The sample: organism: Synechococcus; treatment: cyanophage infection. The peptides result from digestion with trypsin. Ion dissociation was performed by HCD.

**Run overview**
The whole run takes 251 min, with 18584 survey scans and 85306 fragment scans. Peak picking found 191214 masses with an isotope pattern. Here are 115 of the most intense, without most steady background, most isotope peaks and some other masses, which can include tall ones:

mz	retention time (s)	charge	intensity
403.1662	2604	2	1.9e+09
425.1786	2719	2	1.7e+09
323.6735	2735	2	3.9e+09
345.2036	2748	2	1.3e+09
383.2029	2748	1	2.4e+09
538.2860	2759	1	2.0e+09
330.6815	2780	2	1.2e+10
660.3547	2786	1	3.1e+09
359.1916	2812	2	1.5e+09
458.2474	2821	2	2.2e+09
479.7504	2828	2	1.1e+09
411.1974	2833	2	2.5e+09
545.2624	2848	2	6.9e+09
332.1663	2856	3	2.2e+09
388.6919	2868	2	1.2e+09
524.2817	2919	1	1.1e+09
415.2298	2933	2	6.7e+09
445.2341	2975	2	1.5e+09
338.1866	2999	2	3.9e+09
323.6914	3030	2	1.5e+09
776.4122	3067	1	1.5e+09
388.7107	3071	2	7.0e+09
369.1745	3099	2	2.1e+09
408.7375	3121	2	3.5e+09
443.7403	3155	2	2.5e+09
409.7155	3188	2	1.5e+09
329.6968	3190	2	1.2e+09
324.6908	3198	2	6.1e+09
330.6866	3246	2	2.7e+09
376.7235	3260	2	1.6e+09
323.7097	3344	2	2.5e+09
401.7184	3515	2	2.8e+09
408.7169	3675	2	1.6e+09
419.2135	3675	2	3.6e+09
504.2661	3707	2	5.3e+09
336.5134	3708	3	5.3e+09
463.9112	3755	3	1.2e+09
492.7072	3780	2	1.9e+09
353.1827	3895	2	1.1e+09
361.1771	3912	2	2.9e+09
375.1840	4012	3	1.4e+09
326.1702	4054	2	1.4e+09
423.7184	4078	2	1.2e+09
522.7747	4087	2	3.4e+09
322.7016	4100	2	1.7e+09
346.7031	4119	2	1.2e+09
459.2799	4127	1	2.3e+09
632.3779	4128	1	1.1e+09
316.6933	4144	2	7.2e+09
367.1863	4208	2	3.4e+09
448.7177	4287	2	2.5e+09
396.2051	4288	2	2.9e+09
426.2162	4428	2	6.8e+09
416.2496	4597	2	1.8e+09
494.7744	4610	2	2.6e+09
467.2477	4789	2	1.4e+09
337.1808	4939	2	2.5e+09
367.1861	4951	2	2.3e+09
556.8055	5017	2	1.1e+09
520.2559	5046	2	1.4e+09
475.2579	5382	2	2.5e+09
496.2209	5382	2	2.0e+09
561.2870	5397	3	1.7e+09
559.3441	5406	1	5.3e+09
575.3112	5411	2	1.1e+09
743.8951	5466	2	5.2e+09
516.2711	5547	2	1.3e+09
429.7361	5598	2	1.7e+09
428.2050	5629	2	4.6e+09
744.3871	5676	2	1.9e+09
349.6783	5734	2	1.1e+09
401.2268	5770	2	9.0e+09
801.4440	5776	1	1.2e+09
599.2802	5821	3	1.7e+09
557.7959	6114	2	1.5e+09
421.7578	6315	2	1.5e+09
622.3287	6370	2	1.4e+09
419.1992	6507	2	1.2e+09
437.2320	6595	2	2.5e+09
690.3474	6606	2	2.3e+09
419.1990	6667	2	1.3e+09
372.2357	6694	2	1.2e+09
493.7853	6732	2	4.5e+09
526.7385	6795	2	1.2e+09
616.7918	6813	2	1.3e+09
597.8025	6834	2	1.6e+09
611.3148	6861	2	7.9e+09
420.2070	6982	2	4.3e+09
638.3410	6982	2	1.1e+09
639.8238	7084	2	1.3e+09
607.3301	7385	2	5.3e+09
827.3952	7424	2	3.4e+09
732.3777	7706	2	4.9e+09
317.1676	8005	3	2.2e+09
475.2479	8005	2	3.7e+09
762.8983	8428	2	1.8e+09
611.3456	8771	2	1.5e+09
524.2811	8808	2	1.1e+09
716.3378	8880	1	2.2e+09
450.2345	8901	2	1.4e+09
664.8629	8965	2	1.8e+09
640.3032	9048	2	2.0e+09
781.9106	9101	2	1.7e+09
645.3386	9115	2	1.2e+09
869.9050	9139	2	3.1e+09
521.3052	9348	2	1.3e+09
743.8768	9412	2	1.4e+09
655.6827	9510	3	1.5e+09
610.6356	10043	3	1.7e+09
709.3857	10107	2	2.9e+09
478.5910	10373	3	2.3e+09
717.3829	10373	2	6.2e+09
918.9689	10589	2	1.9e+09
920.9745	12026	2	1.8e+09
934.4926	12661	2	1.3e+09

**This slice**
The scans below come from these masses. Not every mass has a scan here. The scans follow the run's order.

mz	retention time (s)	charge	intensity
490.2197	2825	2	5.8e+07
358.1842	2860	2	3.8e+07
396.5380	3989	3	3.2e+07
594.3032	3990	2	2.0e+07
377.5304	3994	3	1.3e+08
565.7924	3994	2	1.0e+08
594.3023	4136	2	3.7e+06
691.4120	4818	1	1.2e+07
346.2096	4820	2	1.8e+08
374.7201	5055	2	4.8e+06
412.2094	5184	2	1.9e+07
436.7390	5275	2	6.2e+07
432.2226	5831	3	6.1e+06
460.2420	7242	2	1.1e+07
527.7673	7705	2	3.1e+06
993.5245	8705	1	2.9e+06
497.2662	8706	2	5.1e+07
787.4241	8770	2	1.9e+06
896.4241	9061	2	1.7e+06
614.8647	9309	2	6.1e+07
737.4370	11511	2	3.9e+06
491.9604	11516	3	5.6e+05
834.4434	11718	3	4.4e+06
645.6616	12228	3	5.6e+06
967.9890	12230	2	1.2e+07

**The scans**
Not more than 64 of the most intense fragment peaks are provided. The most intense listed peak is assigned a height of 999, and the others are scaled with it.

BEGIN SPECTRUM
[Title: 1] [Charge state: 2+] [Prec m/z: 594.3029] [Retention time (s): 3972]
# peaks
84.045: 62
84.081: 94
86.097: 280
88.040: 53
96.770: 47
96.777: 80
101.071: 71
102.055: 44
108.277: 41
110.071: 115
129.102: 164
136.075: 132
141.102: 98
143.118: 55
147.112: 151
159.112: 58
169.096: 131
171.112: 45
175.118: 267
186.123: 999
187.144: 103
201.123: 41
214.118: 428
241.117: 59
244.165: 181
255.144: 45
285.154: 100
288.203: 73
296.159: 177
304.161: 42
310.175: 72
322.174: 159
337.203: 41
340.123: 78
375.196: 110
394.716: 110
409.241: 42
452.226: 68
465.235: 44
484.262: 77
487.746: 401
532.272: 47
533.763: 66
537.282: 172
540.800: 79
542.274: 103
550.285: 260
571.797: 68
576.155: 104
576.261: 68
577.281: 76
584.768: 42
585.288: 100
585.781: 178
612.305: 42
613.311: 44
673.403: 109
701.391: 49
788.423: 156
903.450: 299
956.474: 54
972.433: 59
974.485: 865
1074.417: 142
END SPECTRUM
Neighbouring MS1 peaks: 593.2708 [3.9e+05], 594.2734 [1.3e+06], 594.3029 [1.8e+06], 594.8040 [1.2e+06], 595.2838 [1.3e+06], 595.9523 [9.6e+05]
Assigned peaks: y1+ = 175.118, y2+ = 304.161, y3+ = 375.196, y5+ = 673.403, y5++ = 337.203, y6+ = 788.423, y6++ = 394.716, y7+ = 903.450, y7++ = 452.226, y8+ = 974.485, y8++ = 487.746, y9++ = 537.282, b2+ = 214.118, b3+ = 285.154, y8-H2O+ = 956.474, a2+ = 186.123, internal VA-CO = 143.118, internal VA = 171.112, imm(E-H2O) = 84.045, imm(L/I) = 86.097, imm(D) = 88.040, imm(E) = 102.055
Rank 1: NVADDK(cam)LAER 0.70 or something else 0.30

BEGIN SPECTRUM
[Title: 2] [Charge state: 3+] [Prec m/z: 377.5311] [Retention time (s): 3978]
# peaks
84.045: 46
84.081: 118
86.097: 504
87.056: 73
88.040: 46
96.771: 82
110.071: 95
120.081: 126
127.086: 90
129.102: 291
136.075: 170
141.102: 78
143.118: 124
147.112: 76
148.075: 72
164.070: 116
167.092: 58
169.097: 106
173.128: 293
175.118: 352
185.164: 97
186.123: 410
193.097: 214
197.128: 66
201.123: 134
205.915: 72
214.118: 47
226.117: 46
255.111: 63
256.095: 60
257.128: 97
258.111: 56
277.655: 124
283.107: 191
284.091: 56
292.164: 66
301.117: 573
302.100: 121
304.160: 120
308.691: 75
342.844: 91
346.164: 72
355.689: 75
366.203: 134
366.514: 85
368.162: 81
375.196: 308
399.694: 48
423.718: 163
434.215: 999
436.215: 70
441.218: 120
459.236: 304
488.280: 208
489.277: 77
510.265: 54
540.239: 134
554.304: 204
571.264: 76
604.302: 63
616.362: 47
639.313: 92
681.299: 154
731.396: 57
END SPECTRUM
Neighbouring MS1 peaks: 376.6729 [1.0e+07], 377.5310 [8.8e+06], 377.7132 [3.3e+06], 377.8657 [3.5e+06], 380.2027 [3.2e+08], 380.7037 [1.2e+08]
Assigned peaks: y1+ = 175.118, y2+ = 304.160, y3+ = 375.196, y4+ = 488.280, y5++ = 308.691, y6+ = 731.396, y6++ = 366.203, y7++ = 423.718, y8++ = 459.236, b2+ = 214.118, a1+ = 87.056, a2+ = 186.123, imm(E-H2O) = 84.045, imm(K-NH3) = 84.081, imm(L/I) = 86.097, imm(D) = 88.040
Rank 1: NVADDKLAER 0.99

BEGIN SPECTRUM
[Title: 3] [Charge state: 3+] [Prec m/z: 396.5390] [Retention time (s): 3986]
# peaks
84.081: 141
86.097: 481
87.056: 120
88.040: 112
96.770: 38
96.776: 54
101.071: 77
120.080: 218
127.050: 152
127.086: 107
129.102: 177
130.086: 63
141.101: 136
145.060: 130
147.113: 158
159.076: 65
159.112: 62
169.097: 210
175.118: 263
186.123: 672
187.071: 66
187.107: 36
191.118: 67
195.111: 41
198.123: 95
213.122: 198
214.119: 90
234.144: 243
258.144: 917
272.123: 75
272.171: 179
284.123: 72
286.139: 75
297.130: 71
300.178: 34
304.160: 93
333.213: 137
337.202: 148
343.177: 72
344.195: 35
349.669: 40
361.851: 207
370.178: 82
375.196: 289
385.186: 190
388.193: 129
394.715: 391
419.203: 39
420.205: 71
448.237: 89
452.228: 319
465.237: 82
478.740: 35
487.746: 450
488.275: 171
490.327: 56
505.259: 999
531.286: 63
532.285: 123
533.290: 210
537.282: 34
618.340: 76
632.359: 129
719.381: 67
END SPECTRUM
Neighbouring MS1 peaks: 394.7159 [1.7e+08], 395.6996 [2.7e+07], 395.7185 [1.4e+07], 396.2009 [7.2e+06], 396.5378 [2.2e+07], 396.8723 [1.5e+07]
Compared with scan 2, the neutral mass is about 57.02 Da heavier. Shared peaks include that scan's b2+, y1+, y2+, y3+ and y4+. Moved by the same mass, divided by the ion's charge: scan 2's y5++ to 337.202, y6++ to 394.715, y7++ to 452.228, y8++ to 487.746.
Assigned peaks: y1+ = 175.118, y2+ = 304.160, y3+ = 375.196, y4+ = 488.275, y5++ = 337.202, y6++ = 394.715, y7++ = 452.228, y8++ = 487.746, y9++ = 537.282, b2+ = 214.119, y8-H2O++ = 478.740, a1+ = 87.056, a2+ = 186.123, internal VAD = 286.139, imm(L/I) = 86.097, imm(D) = 88.040
Rank 1: NVADDK(cam)LAER 0.85 or something else 0.15

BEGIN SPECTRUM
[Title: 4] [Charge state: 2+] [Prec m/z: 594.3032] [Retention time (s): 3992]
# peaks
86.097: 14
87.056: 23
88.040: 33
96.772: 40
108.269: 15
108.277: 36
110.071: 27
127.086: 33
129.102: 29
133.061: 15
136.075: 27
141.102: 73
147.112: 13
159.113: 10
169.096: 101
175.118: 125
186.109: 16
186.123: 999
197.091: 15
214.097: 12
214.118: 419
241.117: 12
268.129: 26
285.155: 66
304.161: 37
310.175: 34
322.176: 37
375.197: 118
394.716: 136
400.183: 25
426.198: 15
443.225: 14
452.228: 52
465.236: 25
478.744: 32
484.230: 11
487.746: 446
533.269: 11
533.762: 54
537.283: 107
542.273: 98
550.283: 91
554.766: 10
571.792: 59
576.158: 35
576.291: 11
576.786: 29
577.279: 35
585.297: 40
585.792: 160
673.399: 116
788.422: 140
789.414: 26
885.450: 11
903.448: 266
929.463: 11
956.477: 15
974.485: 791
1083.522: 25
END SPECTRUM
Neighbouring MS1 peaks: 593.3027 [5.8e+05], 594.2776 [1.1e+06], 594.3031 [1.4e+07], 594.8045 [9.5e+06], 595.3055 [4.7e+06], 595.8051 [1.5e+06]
Same neutral mass as scan 3, in a different charge state and at about the same time. Shared peaks include that scan's b2+, y1+, y2+, y3+, y6++, y7++, y8++ and y9++.
Assigned peaks: y1+ = 175.118, y2+ = 304.161, y3+ = 375.197, y5+ = 673.399, y6+ = 788.422, y6++ = 394.716, y7+ = 903.448, y7++ = 452.228, y8+ = 974.485, y8++ = 487.746, y9++ = 537.283, b2+ = 214.118, b3+ = 285.155, b4+ = 400.183, y7-H2O++ = 443.225, y8-H2O+ = 956.477, y8-H2O++ = 478.744, b2-NH3+ = 197.091, b3-NH3+ = 268.129, a1+ = 87.056, a2+ = 186.123, precursor-H2O++ = 585.297, precursor-NH3++ = 585.792, imm(L/I) = 86.097, imm(D) = 88.040
Rank 1: NVADDK(cam)LAER 0.75 or something else 0.25

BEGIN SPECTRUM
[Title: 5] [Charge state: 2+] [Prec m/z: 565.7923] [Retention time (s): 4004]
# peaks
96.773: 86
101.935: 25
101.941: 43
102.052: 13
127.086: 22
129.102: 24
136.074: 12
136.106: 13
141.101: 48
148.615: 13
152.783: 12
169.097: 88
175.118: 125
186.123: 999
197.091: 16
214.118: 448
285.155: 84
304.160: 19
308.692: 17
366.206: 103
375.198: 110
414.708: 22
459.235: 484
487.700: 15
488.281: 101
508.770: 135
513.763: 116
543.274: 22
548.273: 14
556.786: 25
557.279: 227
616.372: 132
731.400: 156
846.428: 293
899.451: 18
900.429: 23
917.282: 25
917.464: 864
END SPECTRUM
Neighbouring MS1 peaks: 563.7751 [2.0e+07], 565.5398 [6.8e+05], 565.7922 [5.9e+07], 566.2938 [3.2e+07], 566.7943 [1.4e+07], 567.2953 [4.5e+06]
Same neutral mass as scan 2, at another charge and at about the same time. Recurring here: scan 2's y1+, y2+, y3+, y4+, y5++, y6+, y6++ and y8++.
Assigned peaks: y1+ = 175.118, y2+ = 304.160, y3+ = 375.198, y4+ = 488.281, y5+ = 616.372, y5++ = 308.692, y6+ = 731.400, y6++ = 366.206, y7+ = 846.428, y8+ = 917.464, y8++ = 459.235, y9++ = 508.770, b2+ = 214.118, b3+ = 285.155, y7-H2O++ = 414.708, y8-H2O+ = 899.451, b2-NH3+ = 197.091, a2+ = 186.123, precursor-H2O++ = 556.786, precursor-NH3++ = 557.279
Rank 1: NVADDKLAER 0.99

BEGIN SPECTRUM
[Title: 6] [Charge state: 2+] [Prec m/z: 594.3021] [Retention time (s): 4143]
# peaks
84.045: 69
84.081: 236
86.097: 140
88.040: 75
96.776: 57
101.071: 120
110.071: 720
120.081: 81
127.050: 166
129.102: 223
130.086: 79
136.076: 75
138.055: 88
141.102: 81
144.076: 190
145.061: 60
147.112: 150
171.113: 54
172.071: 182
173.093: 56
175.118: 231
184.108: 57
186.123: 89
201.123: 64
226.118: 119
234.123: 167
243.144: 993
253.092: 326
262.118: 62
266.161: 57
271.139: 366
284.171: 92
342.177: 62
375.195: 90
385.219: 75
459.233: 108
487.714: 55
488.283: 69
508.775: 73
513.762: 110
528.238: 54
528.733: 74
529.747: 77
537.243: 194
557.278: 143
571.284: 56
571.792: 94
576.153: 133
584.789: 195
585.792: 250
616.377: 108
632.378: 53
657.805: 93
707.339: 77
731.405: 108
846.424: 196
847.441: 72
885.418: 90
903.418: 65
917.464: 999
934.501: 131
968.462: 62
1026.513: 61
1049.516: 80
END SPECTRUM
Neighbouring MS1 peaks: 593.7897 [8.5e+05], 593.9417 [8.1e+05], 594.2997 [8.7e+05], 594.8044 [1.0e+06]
Same neutral mass as scan 3, at another charge, but 3 min later. A modification may sit on another residue here, which would move the fragments between the two sites. Recurring here: scan 3's y1+, y3+ and y4+.
Assigned peaks: y1+ = 175.118, y3+ = 375.195, y4+ = 488.283, y5+ = 616.377, y6+ = 731.405, y7+ = 846.424, y8+ = 917.464, y8++ = 459.233, y9++ = 508.775, b1+ = 172.071, b2+ = 271.139, b3+ = 342.177, a1+ = 144.076, a2+ = 243.144, precursor-NH3++ = 585.792, internal VA = 171.113, imm(E-H2O) = 84.045, imm(K-NH3) = 84.081, imm(L/I) = 86.097, imm(D) = 88.040
Rank 1: (cam)-NVADDKLAER 0.85 or something else 0.15

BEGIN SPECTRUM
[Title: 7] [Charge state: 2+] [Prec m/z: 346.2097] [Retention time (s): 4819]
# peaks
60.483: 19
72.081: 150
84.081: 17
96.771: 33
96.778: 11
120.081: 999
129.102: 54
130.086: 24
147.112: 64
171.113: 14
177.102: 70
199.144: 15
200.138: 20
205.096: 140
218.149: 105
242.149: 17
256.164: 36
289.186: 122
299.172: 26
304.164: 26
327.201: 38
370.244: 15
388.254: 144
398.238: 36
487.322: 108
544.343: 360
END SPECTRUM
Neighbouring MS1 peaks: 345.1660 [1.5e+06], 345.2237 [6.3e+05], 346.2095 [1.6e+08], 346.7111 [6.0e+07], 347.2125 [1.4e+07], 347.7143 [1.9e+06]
Assigned peaks: y1+ = 147.112, y2+ = 218.149, y3+ = 289.186, y4+ = 388.254, y5+ = 487.322, y6+ = 544.343, b2+ = 205.096, b3+ = 304.164, y1-H2O+ = 129.102, y1-NH3+ = 130.086, y2-H2O+ = 200.138, y4-H2O+ = 370.244, a2+ = 177.102, internal VA = 171.113, internal VV = 199.144, internal VAA = 242.149, internal GVV = 256.164, internal GVVA = 327.201, imm(V) = 72.081, imm(K-NH3) = 84.081, imm(F) = 120.081
Rank 1: FGVVAAK 0.99

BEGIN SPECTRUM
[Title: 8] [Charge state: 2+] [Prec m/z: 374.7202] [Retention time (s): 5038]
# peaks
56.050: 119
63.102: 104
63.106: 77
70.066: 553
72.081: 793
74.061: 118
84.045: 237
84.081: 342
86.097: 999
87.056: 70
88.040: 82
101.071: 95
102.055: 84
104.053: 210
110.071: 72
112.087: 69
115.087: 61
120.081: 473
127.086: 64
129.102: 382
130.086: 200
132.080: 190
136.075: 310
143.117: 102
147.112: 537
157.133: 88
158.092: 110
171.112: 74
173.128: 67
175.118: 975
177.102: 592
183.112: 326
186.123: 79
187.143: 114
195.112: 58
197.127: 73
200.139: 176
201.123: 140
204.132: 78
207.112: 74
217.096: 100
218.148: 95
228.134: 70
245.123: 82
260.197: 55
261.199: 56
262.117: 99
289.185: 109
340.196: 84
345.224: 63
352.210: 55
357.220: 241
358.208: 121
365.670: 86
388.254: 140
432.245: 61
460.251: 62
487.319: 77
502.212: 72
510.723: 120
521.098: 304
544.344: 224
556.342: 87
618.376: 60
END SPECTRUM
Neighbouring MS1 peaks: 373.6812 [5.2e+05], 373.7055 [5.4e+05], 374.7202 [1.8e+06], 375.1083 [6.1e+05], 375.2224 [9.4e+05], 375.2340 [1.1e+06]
Against scan 7, the neutral mass is about 57.02 Da heavier. Recurring here: scan 7's y1+, y2+, y3+, y4+, y5+ and y6+. Moved by the same mass: that scan's b2+ to 262.117.
Assigned peaks: y1+ = 147.112, y2+ = 218.148, y3+ = 289.185, y4+ = 388.254, y5+ = 487.319, y6+ = 544.344, b2+ = 262.117, b4+ = 460.251, y1-H2O+ = 129.102, y1-NH3+ = 130.086, y2-H2O+ = 200.139, y2-NH3+ = 201.123, a1+ = 177.102, imm(V) = 72.081, imm(K-NH3) = 84.081, imm(F) = 120.081
Rank 1: (cam)-FGVVAAK 0.90

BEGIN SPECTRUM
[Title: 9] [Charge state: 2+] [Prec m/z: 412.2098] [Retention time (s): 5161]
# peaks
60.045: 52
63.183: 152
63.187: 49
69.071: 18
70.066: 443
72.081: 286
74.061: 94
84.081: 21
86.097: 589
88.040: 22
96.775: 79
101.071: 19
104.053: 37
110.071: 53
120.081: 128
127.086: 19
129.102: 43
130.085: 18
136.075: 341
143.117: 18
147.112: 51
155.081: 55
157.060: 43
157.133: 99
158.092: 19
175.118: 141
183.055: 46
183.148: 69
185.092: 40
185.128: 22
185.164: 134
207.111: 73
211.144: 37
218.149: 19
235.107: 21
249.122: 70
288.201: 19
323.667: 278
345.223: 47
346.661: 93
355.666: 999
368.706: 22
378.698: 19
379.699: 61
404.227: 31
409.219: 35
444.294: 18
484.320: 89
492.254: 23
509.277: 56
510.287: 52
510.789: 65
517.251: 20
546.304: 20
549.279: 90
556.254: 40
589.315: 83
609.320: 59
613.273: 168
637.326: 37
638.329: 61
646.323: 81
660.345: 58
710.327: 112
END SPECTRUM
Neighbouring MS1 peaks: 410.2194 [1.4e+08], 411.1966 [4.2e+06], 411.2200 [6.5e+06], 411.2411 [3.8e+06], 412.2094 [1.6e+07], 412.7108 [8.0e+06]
Assigned peaks: y1+ = 175.118, y4+ = 556.254, y5+ = 613.273, y6+ = 710.327, y6++ = 355.666, b2+ = 211.144, y1-NH3+ = 158.092, y4-CH4SO+ = 492.254, y5-CH4SO+ = 549.279, y6-CH4SO++ = 323.667, y6-H2O++ = 346.661, a2+ = 183.148, internal PG-CO = 127.086, internal PG = 155.081, internal SF-CO = 207.111, internal SF = 235.107, imm(S) = 60.045, imm(P) = 70.066, imm(L/I) = 86.097, imm(M) = 104.053, imm(F) = 120.081
Rank 1: IPGSFM(ox)R 0.50 or something else 0.50

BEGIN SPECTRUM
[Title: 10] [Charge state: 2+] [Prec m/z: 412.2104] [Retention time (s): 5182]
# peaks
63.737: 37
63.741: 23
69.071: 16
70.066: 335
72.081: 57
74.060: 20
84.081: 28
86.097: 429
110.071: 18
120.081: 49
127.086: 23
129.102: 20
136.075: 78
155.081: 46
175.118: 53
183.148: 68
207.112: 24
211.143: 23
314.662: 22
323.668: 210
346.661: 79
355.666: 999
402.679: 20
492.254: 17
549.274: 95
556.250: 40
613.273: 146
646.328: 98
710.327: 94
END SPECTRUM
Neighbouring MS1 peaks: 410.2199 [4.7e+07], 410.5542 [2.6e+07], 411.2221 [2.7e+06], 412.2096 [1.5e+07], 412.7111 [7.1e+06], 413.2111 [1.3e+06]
Assigned peaks: y1+ = 175.118, y4+ = 556.250, y5+ = 613.273, y6+ = 710.327, y6++ = 355.666, b2+ = 211.143, y4-CH4SO+ = 492.254, y5-CH4SO+ = 549.274, y6-CH4SO+ = 646.328, y6-CH4SO++ = 323.668, y6-H2O++ = 346.661, a2+ = 183.148, internal PG-CO = 127.086, internal PG = 155.081, imm(P) = 70.066, imm(L/I) = 86.097, imm(F) = 120.081
Rank 1: IPGSFM(ox)R 0.65 or something else 0.35

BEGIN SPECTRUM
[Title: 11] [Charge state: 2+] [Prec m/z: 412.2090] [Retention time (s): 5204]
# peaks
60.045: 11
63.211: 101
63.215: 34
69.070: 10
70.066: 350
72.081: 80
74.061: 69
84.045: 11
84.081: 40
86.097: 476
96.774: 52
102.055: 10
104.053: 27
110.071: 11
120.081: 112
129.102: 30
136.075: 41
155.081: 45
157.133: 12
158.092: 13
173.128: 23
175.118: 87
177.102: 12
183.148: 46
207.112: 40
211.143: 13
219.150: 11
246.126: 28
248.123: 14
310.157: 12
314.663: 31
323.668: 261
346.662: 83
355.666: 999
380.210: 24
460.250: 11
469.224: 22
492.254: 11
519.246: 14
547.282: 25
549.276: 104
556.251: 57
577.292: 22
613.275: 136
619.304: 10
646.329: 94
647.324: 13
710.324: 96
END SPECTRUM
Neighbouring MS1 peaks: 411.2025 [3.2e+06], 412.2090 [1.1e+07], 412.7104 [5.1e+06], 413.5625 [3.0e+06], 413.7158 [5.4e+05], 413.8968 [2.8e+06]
Assigned peaks: y1+ = 175.118, y3+ = 469.224, y4+ = 556.251, y5+ = 613.275, y6+ = 710.324, y6++ = 355.666, b2+ = 211.143, y1-NH3+ = 158.092, y4-CH4SO+ = 492.254, y5-CH4SO+ = 549.276, y6-CH4SO+ = 646.329, y6-CH4SO++ = 323.668, y6-H2O++ = 346.662, a2+ = 183.148, precursor-CH4SO++ = 380.210, internal PG = 155.081, imm(S) = 60.045, imm(P) = 70.066, imm(L/I) = 86.097, imm(M) = 104.053, imm(F) = 120.081
Rank 1: IPGSFM(ox)R 0.80 or something else 0.20

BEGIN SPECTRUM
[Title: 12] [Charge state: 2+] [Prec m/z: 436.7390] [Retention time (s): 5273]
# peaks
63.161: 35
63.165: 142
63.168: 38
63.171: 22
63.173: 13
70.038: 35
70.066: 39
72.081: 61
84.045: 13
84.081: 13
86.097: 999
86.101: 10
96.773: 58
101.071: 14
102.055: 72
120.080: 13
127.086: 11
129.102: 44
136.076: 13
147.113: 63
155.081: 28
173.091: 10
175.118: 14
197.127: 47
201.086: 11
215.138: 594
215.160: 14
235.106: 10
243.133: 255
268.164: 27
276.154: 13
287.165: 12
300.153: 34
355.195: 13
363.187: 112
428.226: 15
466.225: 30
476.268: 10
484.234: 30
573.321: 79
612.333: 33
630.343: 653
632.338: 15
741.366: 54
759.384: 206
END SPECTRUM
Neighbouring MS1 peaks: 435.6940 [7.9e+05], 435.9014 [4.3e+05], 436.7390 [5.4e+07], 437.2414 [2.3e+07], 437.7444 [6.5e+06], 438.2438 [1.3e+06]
Assigned peaks: y1+ = 147.113, y2+ = 276.154, y3+ = 363.187, y4+ = 476.268, y5+ = 573.321, y5++ = 287.165, y6+ = 630.343, y7+ = 759.384, b2+ = 243.133, b3+ = 300.153, y1-H2O+ = 129.102, y6-H2O+ = 612.333, a2+ = 215.138, precursor-NH3++ = 428.226, internal GP-CO = 127.086, internal GP = 155.081, internal GPL = 268.164, internal GPLS = 355.195, imm(P) = 70.066, imm(E-H2O) = 84.045, imm(K-NH3) = 84.081, imm(L/I) = 86.097, imm(E) = 102.055
Rank 1: LEGPLSEK 0.99

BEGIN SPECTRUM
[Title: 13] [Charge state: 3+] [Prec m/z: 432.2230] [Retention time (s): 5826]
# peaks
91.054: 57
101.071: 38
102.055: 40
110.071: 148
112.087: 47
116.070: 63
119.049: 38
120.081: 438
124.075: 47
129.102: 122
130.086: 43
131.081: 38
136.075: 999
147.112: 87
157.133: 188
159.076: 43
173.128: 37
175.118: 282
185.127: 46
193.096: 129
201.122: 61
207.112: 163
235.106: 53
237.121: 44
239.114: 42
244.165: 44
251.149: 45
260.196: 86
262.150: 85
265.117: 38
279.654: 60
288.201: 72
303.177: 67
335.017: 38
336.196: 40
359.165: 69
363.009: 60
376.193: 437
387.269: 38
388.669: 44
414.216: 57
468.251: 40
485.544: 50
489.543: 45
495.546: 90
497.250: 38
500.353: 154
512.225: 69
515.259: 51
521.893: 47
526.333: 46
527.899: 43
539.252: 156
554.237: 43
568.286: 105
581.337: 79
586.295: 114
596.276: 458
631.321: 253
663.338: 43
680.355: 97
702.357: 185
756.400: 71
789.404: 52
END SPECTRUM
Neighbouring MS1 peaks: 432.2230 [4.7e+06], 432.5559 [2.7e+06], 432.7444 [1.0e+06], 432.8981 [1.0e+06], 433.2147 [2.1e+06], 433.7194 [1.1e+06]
Assigned peaks: y1+ = 175.118, y2+ = 262.150, y3+ = 376.193, y4+ = 539.252, y5+ = 596.276, b3+ = 414.216, b4+ = 515.259, b5+ = 586.295, b7+ = 756.400, y3-NH3+ = 359.165, b4-H2O+ = 497.250, b5-H2O+ = 568.286, internal AL-CO = 157.133, internal AL = 185.127, internal HT = 239.114, internal LH = 251.149, imm(H) = 110.071, imm(R-NH3) = 112.087, imm(Y) = 136.075
Rank 1: YLHTALGYNSR 0.99

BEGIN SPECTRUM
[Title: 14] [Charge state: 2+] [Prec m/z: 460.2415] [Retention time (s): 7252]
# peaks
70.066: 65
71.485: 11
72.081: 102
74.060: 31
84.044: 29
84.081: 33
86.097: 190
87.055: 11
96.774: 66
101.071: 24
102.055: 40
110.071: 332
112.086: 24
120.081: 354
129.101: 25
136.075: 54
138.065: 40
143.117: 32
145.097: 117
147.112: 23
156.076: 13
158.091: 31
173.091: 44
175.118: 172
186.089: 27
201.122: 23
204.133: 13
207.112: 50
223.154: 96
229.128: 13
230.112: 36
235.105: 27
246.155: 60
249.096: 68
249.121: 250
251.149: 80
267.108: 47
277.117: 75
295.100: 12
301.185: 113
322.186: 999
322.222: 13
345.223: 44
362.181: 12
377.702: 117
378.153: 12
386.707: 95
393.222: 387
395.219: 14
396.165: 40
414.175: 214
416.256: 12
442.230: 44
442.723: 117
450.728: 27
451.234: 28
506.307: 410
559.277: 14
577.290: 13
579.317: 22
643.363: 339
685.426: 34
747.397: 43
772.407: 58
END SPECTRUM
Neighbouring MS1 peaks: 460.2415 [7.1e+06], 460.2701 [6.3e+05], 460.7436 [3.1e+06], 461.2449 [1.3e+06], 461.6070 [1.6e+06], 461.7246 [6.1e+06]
Assigned peaks: y1+ = 175.118, y2+ = 246.155, y3+ = 393.222, y4+ = 506.307, y5+ = 643.363, y5++ = 322.186, y6+ = 772.407, y6++ = 386.707, b2+ = 277.117, b3+ = 414.175, y1-NH3+ = 158.091, y2-NH3+ = 229.128, y6-H2O++ = 377.702, b3-H2O+ = 396.165, a2+ = 249.121, precursor-H2O++ = 451.234, internal HI-CO = 223.154, internal EH-H2O = 249.096, internal HI = 251.149, internal EH = 267.108, imm(E-H2O) = 84.044, imm(L/I) = 86.097, imm(E) = 102.055, imm(H) = 110.071, imm(R-NH3) = 112.086, imm(F) = 120.081
Rank 1: FEHIFAR 0.99

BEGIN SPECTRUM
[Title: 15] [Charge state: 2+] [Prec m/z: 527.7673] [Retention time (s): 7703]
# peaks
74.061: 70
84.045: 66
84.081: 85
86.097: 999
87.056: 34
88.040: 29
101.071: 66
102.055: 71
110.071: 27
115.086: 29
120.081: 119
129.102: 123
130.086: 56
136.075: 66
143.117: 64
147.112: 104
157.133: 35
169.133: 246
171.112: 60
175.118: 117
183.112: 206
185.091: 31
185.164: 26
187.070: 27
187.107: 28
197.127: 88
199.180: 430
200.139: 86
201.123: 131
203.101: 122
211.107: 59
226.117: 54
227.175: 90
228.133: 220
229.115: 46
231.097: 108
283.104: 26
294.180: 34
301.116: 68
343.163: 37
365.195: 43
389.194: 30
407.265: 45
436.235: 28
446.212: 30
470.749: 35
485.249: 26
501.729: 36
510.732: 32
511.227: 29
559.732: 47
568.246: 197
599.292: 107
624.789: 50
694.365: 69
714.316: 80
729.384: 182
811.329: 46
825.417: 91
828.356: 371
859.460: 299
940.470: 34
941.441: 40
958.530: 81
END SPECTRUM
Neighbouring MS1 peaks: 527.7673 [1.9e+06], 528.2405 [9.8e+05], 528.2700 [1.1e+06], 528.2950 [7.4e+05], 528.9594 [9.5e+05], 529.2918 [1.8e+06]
Assigned peaks: y1+ = 175.118, y3+ = 485.249, y4+ = 599.292, y5+ = 714.316, y6+ = 828.356, y7+ = 941.441, b2+ = 227.175, y6-NH3+ = 811.329, a2+ = 199.180, internal INN(deam) = 343.163, imm(L/I) = 86.097, imm(N) = 87.056, imm(F) = 120.081, imm(Y) = 136.075
Rank 1: LINN(deam)NYFR 0.95

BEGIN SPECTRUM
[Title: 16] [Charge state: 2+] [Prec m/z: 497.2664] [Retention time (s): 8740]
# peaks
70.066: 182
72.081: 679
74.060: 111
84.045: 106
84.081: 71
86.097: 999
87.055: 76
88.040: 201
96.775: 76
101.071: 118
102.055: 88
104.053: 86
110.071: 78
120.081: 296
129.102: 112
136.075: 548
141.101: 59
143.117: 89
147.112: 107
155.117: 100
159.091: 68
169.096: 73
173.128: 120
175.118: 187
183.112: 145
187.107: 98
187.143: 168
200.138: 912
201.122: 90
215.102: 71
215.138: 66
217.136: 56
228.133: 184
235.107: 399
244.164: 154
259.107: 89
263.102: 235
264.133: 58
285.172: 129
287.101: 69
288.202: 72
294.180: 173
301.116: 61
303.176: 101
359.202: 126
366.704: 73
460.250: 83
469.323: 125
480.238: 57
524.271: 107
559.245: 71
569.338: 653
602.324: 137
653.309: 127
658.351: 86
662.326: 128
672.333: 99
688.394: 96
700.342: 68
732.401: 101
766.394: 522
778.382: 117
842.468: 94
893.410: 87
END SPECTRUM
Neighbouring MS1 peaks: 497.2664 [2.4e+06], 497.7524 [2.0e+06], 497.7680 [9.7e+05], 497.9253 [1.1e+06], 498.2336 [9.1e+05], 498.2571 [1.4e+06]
Assigned peaks: y1+ = 147.112, y2+ = 294.180, y4+ = 524.271, y5+ = 653.309, y6+ = 766.394, b2+ = 228.133, b6+ = 700.342, y1-H2O+ = 129.102, a1+ = 87.055, a2+ = 200.138, imm(T) = 74.060, imm(E-H2O) = 84.045, imm(K-NH3) = 84.081, imm(L/I) = 86.097, imm(E) = 102.055, imm(F) = 120.081
Rank 1: NILETEFK 0.98

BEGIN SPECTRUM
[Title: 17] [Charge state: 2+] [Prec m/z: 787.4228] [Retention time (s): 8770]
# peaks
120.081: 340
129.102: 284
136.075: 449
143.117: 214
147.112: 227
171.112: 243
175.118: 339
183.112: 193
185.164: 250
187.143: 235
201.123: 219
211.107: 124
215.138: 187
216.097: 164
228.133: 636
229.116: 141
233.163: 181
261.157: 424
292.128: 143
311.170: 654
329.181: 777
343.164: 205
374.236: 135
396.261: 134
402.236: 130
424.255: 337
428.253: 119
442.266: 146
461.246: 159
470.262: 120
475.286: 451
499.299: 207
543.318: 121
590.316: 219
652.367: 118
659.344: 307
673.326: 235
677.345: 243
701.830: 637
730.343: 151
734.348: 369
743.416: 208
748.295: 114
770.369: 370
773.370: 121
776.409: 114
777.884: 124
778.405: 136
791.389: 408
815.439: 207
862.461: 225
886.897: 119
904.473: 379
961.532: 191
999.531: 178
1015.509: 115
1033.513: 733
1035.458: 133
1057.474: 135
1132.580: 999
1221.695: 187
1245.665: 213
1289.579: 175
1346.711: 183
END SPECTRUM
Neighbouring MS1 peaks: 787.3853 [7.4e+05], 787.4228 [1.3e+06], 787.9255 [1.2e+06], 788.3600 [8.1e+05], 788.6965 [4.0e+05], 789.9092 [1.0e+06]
Assigned peaks: y1+ = 147.112, y2+ = 261.157, y3+ = 374.236, y4+ = 475.286, y5+ = 590.316, y6+ = 677.345, y7+ = 791.389, y8+ = 904.473, y9+ = 1033.513, y10+ = 1132.580, y11+ = 1245.665, y12+ = 1346.711, b2+ = 228.133, b3+ = 329.181, b4+ = 442.266, y1-H2O+ = 129.102, y7-H2O+ = 773.370, y9-H2O+ = 1015.509, b2-NH3+ = 211.107, b3-H2O+ = 311.170, b4-H2O+ = 424.255, b6-H2O+ = 652.367, internal TI-CO = 187.143, internal VE-CO = 201.123, internal TI = 215.138, internal NT = 216.097, internal VE = 229.116
Rank 1: LNTIVELNSN(deam)TINK 0.99

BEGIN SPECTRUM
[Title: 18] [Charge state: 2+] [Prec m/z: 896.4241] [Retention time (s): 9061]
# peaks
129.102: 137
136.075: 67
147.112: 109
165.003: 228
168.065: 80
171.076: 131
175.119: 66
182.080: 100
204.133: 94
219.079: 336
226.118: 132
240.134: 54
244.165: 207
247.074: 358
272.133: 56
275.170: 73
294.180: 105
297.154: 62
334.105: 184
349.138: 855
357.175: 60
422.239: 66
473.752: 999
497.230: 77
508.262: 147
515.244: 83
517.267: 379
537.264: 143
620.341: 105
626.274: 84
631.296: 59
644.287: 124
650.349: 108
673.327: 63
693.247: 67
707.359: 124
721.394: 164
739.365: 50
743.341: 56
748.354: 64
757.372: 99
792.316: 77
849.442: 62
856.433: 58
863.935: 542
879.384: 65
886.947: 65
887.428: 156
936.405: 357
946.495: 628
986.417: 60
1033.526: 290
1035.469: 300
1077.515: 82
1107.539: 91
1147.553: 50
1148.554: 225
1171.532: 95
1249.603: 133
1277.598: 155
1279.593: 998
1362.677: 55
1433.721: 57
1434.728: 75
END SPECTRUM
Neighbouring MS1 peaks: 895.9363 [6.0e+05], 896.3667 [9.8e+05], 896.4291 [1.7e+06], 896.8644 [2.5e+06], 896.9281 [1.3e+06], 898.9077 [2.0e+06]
Assigned peaks: y1+ = 147.112, y2+ = 244.165, y8+ = 879.384, y9+ = 936.405, y10+ = 1035.469, y11+ = 1148.554, y12+ = 1277.598, b6+ = 515.244, b7+ = 644.287, b8+ = 757.372, b9+ = 856.433, y1-H2O+ = 129.102, b6-H2O+ = 497.230, b7-H2O+ = 626.274, b8-H2O+ = 739.365
Rank 1: GADTGLEIVGMNSTSDPK 0.90

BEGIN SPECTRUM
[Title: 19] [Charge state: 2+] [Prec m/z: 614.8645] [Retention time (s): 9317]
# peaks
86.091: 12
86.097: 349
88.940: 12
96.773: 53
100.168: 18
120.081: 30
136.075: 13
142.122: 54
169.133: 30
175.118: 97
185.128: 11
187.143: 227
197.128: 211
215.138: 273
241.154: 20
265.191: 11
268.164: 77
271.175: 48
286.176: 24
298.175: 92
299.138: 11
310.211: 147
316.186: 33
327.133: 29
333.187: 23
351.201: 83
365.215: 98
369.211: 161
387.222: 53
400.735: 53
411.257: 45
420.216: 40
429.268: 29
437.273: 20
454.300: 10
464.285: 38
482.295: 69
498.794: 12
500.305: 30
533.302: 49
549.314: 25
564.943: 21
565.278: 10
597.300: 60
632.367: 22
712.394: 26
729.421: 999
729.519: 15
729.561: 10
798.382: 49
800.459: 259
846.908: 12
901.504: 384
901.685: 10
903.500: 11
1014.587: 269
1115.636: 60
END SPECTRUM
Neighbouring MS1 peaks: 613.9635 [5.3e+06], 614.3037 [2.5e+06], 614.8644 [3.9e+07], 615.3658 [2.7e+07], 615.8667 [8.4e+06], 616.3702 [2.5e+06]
Assigned peaks: no assignments
Rank 1: not identified

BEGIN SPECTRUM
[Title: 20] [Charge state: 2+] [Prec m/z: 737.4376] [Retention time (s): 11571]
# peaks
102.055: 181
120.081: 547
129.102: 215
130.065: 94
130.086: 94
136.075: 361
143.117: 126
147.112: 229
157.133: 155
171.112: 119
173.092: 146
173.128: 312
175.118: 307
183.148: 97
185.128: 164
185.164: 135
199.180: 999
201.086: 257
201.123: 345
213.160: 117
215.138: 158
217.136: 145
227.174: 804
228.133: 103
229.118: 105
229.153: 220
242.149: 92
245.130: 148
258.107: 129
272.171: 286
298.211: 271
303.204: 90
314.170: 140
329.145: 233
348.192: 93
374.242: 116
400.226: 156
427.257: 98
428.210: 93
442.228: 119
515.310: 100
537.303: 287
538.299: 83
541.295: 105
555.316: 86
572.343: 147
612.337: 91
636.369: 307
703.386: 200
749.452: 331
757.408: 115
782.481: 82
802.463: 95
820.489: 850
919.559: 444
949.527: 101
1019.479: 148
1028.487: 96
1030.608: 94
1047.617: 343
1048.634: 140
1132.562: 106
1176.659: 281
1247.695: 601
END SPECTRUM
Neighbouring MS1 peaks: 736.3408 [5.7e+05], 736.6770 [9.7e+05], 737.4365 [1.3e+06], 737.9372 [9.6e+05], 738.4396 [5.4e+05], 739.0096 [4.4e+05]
Assigned peaks: y1+ = 147.112, y3+ = 303.204, y4+ = 374.242, y5+ = 537.303, y6+ = 636.369, y7+ = 749.452, y8+ = 820.489, y9+ = 919.559, y10+ = 1047.617, y11+ = 1176.659, y12+ = 1247.695, b2+ = 227.174, b3+ = 298.211, b4+ = 427.257, b5+ = 555.316, y1-H2O+ = 129.102, y1-NH3+ = 130.086, y2-NH3+ = 229.153, a2+ = 199.180, internal VA-CO = 143.117, internal LA-CO = 157.133, internal VA = 171.112, internal AE-CO = 173.092, internal LA = 185.128, internal IV-CO = 185.164, internal AE = 201.086, internal IV = 213.160, internal QV = 228.133, internal EQ = 258.107, internal LAE = 314.170, internal AEQ = 329.145, internal AEQV = 428.210, internal LAEQ = 442.228, imm(E) = 102.055, imm(Y) = 136.075
Rank 1: ILAEQVAIVYAGVK 0.99

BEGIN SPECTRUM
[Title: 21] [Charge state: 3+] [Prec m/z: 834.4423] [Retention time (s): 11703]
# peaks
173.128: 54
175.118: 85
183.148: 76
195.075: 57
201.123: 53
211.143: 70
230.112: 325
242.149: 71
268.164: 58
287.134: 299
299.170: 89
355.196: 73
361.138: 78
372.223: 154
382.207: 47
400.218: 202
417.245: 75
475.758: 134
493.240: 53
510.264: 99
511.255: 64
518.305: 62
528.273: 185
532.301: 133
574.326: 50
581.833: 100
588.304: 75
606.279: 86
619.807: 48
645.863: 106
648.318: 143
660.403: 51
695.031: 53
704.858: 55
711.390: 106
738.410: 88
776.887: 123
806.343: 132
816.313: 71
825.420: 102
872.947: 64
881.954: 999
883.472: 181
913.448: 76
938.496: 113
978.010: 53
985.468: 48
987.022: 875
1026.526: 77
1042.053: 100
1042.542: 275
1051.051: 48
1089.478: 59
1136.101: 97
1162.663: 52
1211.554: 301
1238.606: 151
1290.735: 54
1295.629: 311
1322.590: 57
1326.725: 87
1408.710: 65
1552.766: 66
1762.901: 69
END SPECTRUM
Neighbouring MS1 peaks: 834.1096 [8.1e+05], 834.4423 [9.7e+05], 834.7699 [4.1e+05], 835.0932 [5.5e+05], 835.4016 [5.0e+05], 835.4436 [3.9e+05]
Assigned peaks: y1+ = 175.118, y6+ = 574.326, y7+ = 711.390, y9+ = 913.448, y10+ = 1026.526, y12+ = 1238.606, y12++ = 619.807, y13+ = 1295.629, y13++ = 648.318, y14+ = 1408.710, y14++ = 704.858, y16+ = 1552.766, y16++ = 776.887, y18+ = 1762.901, y18++ = 881.954, y19++ = 938.496, y20++ = 987.022, y21++ = 1051.051, y23++ = 1136.101, b2+ = 230.112, b3+ = 287.134, b4+ = 400.218, b5+ = 528.273, b7+ = 738.410, y18-H2O++ = 872.947, y20-H2O++ = 978.010, y21-H2O++ = 1042.053, y21-NH3++ = 1042.542, b4-H2O+ = 382.207, b5-H2O+ = 510.264, a4+ = 372.223, internal SI-CO = 173.128, internal PL-CO = 183.148, internal SI = 201.123, internal PL = 211.143, internal LQ = 242.149, internal PLG = 268.164, internal QGL = 299.170, internal PLGS = 355.196
Rank 1: TQGLQPLPLGSIGPDLSDHSLAGAR isolated at M+1 0.99

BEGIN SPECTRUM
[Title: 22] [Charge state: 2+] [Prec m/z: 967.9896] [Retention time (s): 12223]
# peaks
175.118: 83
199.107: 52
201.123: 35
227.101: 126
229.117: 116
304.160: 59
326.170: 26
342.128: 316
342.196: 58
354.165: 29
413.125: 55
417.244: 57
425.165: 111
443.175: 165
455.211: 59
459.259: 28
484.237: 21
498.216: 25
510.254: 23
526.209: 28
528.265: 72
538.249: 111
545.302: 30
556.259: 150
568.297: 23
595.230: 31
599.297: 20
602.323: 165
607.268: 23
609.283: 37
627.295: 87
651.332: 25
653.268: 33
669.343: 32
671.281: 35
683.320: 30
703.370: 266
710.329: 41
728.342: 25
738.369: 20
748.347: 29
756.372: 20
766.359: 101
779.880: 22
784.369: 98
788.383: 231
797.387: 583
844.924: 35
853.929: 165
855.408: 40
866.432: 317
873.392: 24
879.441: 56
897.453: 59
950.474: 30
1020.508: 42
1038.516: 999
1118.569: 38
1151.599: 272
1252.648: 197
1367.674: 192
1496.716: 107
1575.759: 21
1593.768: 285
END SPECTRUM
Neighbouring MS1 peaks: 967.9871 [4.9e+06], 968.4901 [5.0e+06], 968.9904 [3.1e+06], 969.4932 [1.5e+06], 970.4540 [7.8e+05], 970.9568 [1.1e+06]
Assigned peaks: y1+ = 175.118, y2+ = 304.160, y3+ = 417.244, y4+ = 545.302, y5+ = 602.323, y6+ = 703.370, y7+ = 866.432, y9+ = 1038.516, y10+ = 1151.599, y11+ = 1252.648, y12+ = 1367.674, y13+ = 1496.716, y14+ = 1593.768, y14++ = 797.387, y15++ = 853.929, b2+ = 229.117, b5+ = 568.297, b6+ = 683.320, b7+ = 784.369, b8+ = 897.453, y9-H2O+ = 1020.508, y14-H2O+ = 1575.759, y14-H2O++ = 788.383, y15-H2O++ = 844.924, b7-H2O+ = 766.359, b8-H2O+ = 879.441, b9-H2O+ = 950.474, a2+ = 201.123, a7+ = 756.372, internal PE-CO = 199.107, internal PE = 227.101, internal DLP = 326.170, internal PED = 342.128, internal PEDT = 443.175, internal DLPE = 455.211, internal PEDTI = 556.259, internal PEDTIA = 627.295
Rank 1: LDLPEDTIATYTGQLER 0.99

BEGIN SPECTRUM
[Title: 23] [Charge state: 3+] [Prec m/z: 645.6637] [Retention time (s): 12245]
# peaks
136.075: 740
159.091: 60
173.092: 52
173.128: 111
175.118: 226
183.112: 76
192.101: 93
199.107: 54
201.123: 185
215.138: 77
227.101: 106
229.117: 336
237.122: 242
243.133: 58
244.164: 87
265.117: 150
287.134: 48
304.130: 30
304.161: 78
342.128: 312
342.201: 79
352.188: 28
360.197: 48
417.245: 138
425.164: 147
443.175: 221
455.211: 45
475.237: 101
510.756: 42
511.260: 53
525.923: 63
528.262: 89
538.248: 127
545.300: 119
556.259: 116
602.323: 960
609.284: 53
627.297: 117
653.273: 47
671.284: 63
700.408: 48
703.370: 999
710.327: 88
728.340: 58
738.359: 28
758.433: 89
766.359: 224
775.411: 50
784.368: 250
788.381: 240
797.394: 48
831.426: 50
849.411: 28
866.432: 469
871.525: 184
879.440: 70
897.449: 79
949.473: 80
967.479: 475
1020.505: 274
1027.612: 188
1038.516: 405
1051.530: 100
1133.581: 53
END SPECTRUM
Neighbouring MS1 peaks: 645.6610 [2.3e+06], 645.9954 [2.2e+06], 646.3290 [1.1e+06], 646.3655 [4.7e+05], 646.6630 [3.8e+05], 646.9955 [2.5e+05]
The same neutral mass as scan 22, in a different charge state and at about the same time. Shared peaks include scan 22's y2+, y3+, y4+, y5+, y6+, y7+, y9+ and y14++.
Assigned peaks: y1+ = 175.118, y2+ = 304.161, y3+ = 417.245, y4+ = 545.300, y5+ = 602.323, y6+ = 703.370, y6++ = 352.188, y7+ = 866.432, y8+ = 967.479, y9+ = 1038.516, y14++ = 797.394, b2+ = 229.117, b3+ = 342.201, b7+ = 784.368, b8+ = 897.449, y2-NH3+ = 287.134, y7-NH3+ = 849.411, y8-H2O+ = 949.473, y8-H2O++ = 475.237, y9-H2O+ = 1020.505, y9-H2O++ = 510.756, y10-H2O+ = 1133.581, y14-H2O++ = 788.381, b7-H2O+ = 766.359, b8-H2O+ = 879.440, b10-H2O+ = 1051.530, a2+ = 201.123, internal AT = 173.092, internal PE-CO = 199.107, internal TI = 215.138, internal PE = 227.101, internal TY-CO = 237.122, internal LE = 243.133, internal TY = 265.117, internal PED = 342.128, internal PEDT = 443.175, internal DLPE = 455.211, internal PEDTI = 556.259, internal PEDTIA = 627.297, imm(Y) = 136.075, y9-H2O++ isotope = 511.260
Rank 1: LDLPEDTIATYTGQLER 0.99

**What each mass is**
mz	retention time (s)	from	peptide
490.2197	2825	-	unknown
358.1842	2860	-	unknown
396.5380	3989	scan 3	NVADDK(cam)LAER
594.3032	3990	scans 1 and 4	NVADDK(cam)LAER (uncertain)
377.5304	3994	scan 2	NVADDKLAER
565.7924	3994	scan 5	NVADDKLAER
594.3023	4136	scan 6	(cam)-NVADDKLAER
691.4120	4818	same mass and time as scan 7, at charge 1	FGVVAAK
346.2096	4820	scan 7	FGVVAAK
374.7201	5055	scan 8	(cam)-FGVVAAK
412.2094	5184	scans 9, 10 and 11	IPGSFM(ox)R (uncertain)
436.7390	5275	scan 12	LEGPLSEK
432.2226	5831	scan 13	YLHTALGYNSR
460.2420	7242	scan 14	FEHIFAR
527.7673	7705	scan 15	LINN(deam)NYFR
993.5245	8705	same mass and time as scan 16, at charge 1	NILETEFK
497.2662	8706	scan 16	NILETEFK
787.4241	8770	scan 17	LNTIVELNSN(deam)TINK
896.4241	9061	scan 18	GADTGLEIVGMNSTSDPK
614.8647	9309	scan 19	unknown
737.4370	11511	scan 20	ILAEQVAIVYAGVK
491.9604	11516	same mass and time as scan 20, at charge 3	ILAEQVAIVYAGVK
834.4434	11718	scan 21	TQGLQPLPLGSIGPDLSDHSLAGAR isolated at M+1
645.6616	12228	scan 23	LDLPEDTIATYTGQLER
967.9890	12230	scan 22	LDLPEDTIATYTGQLER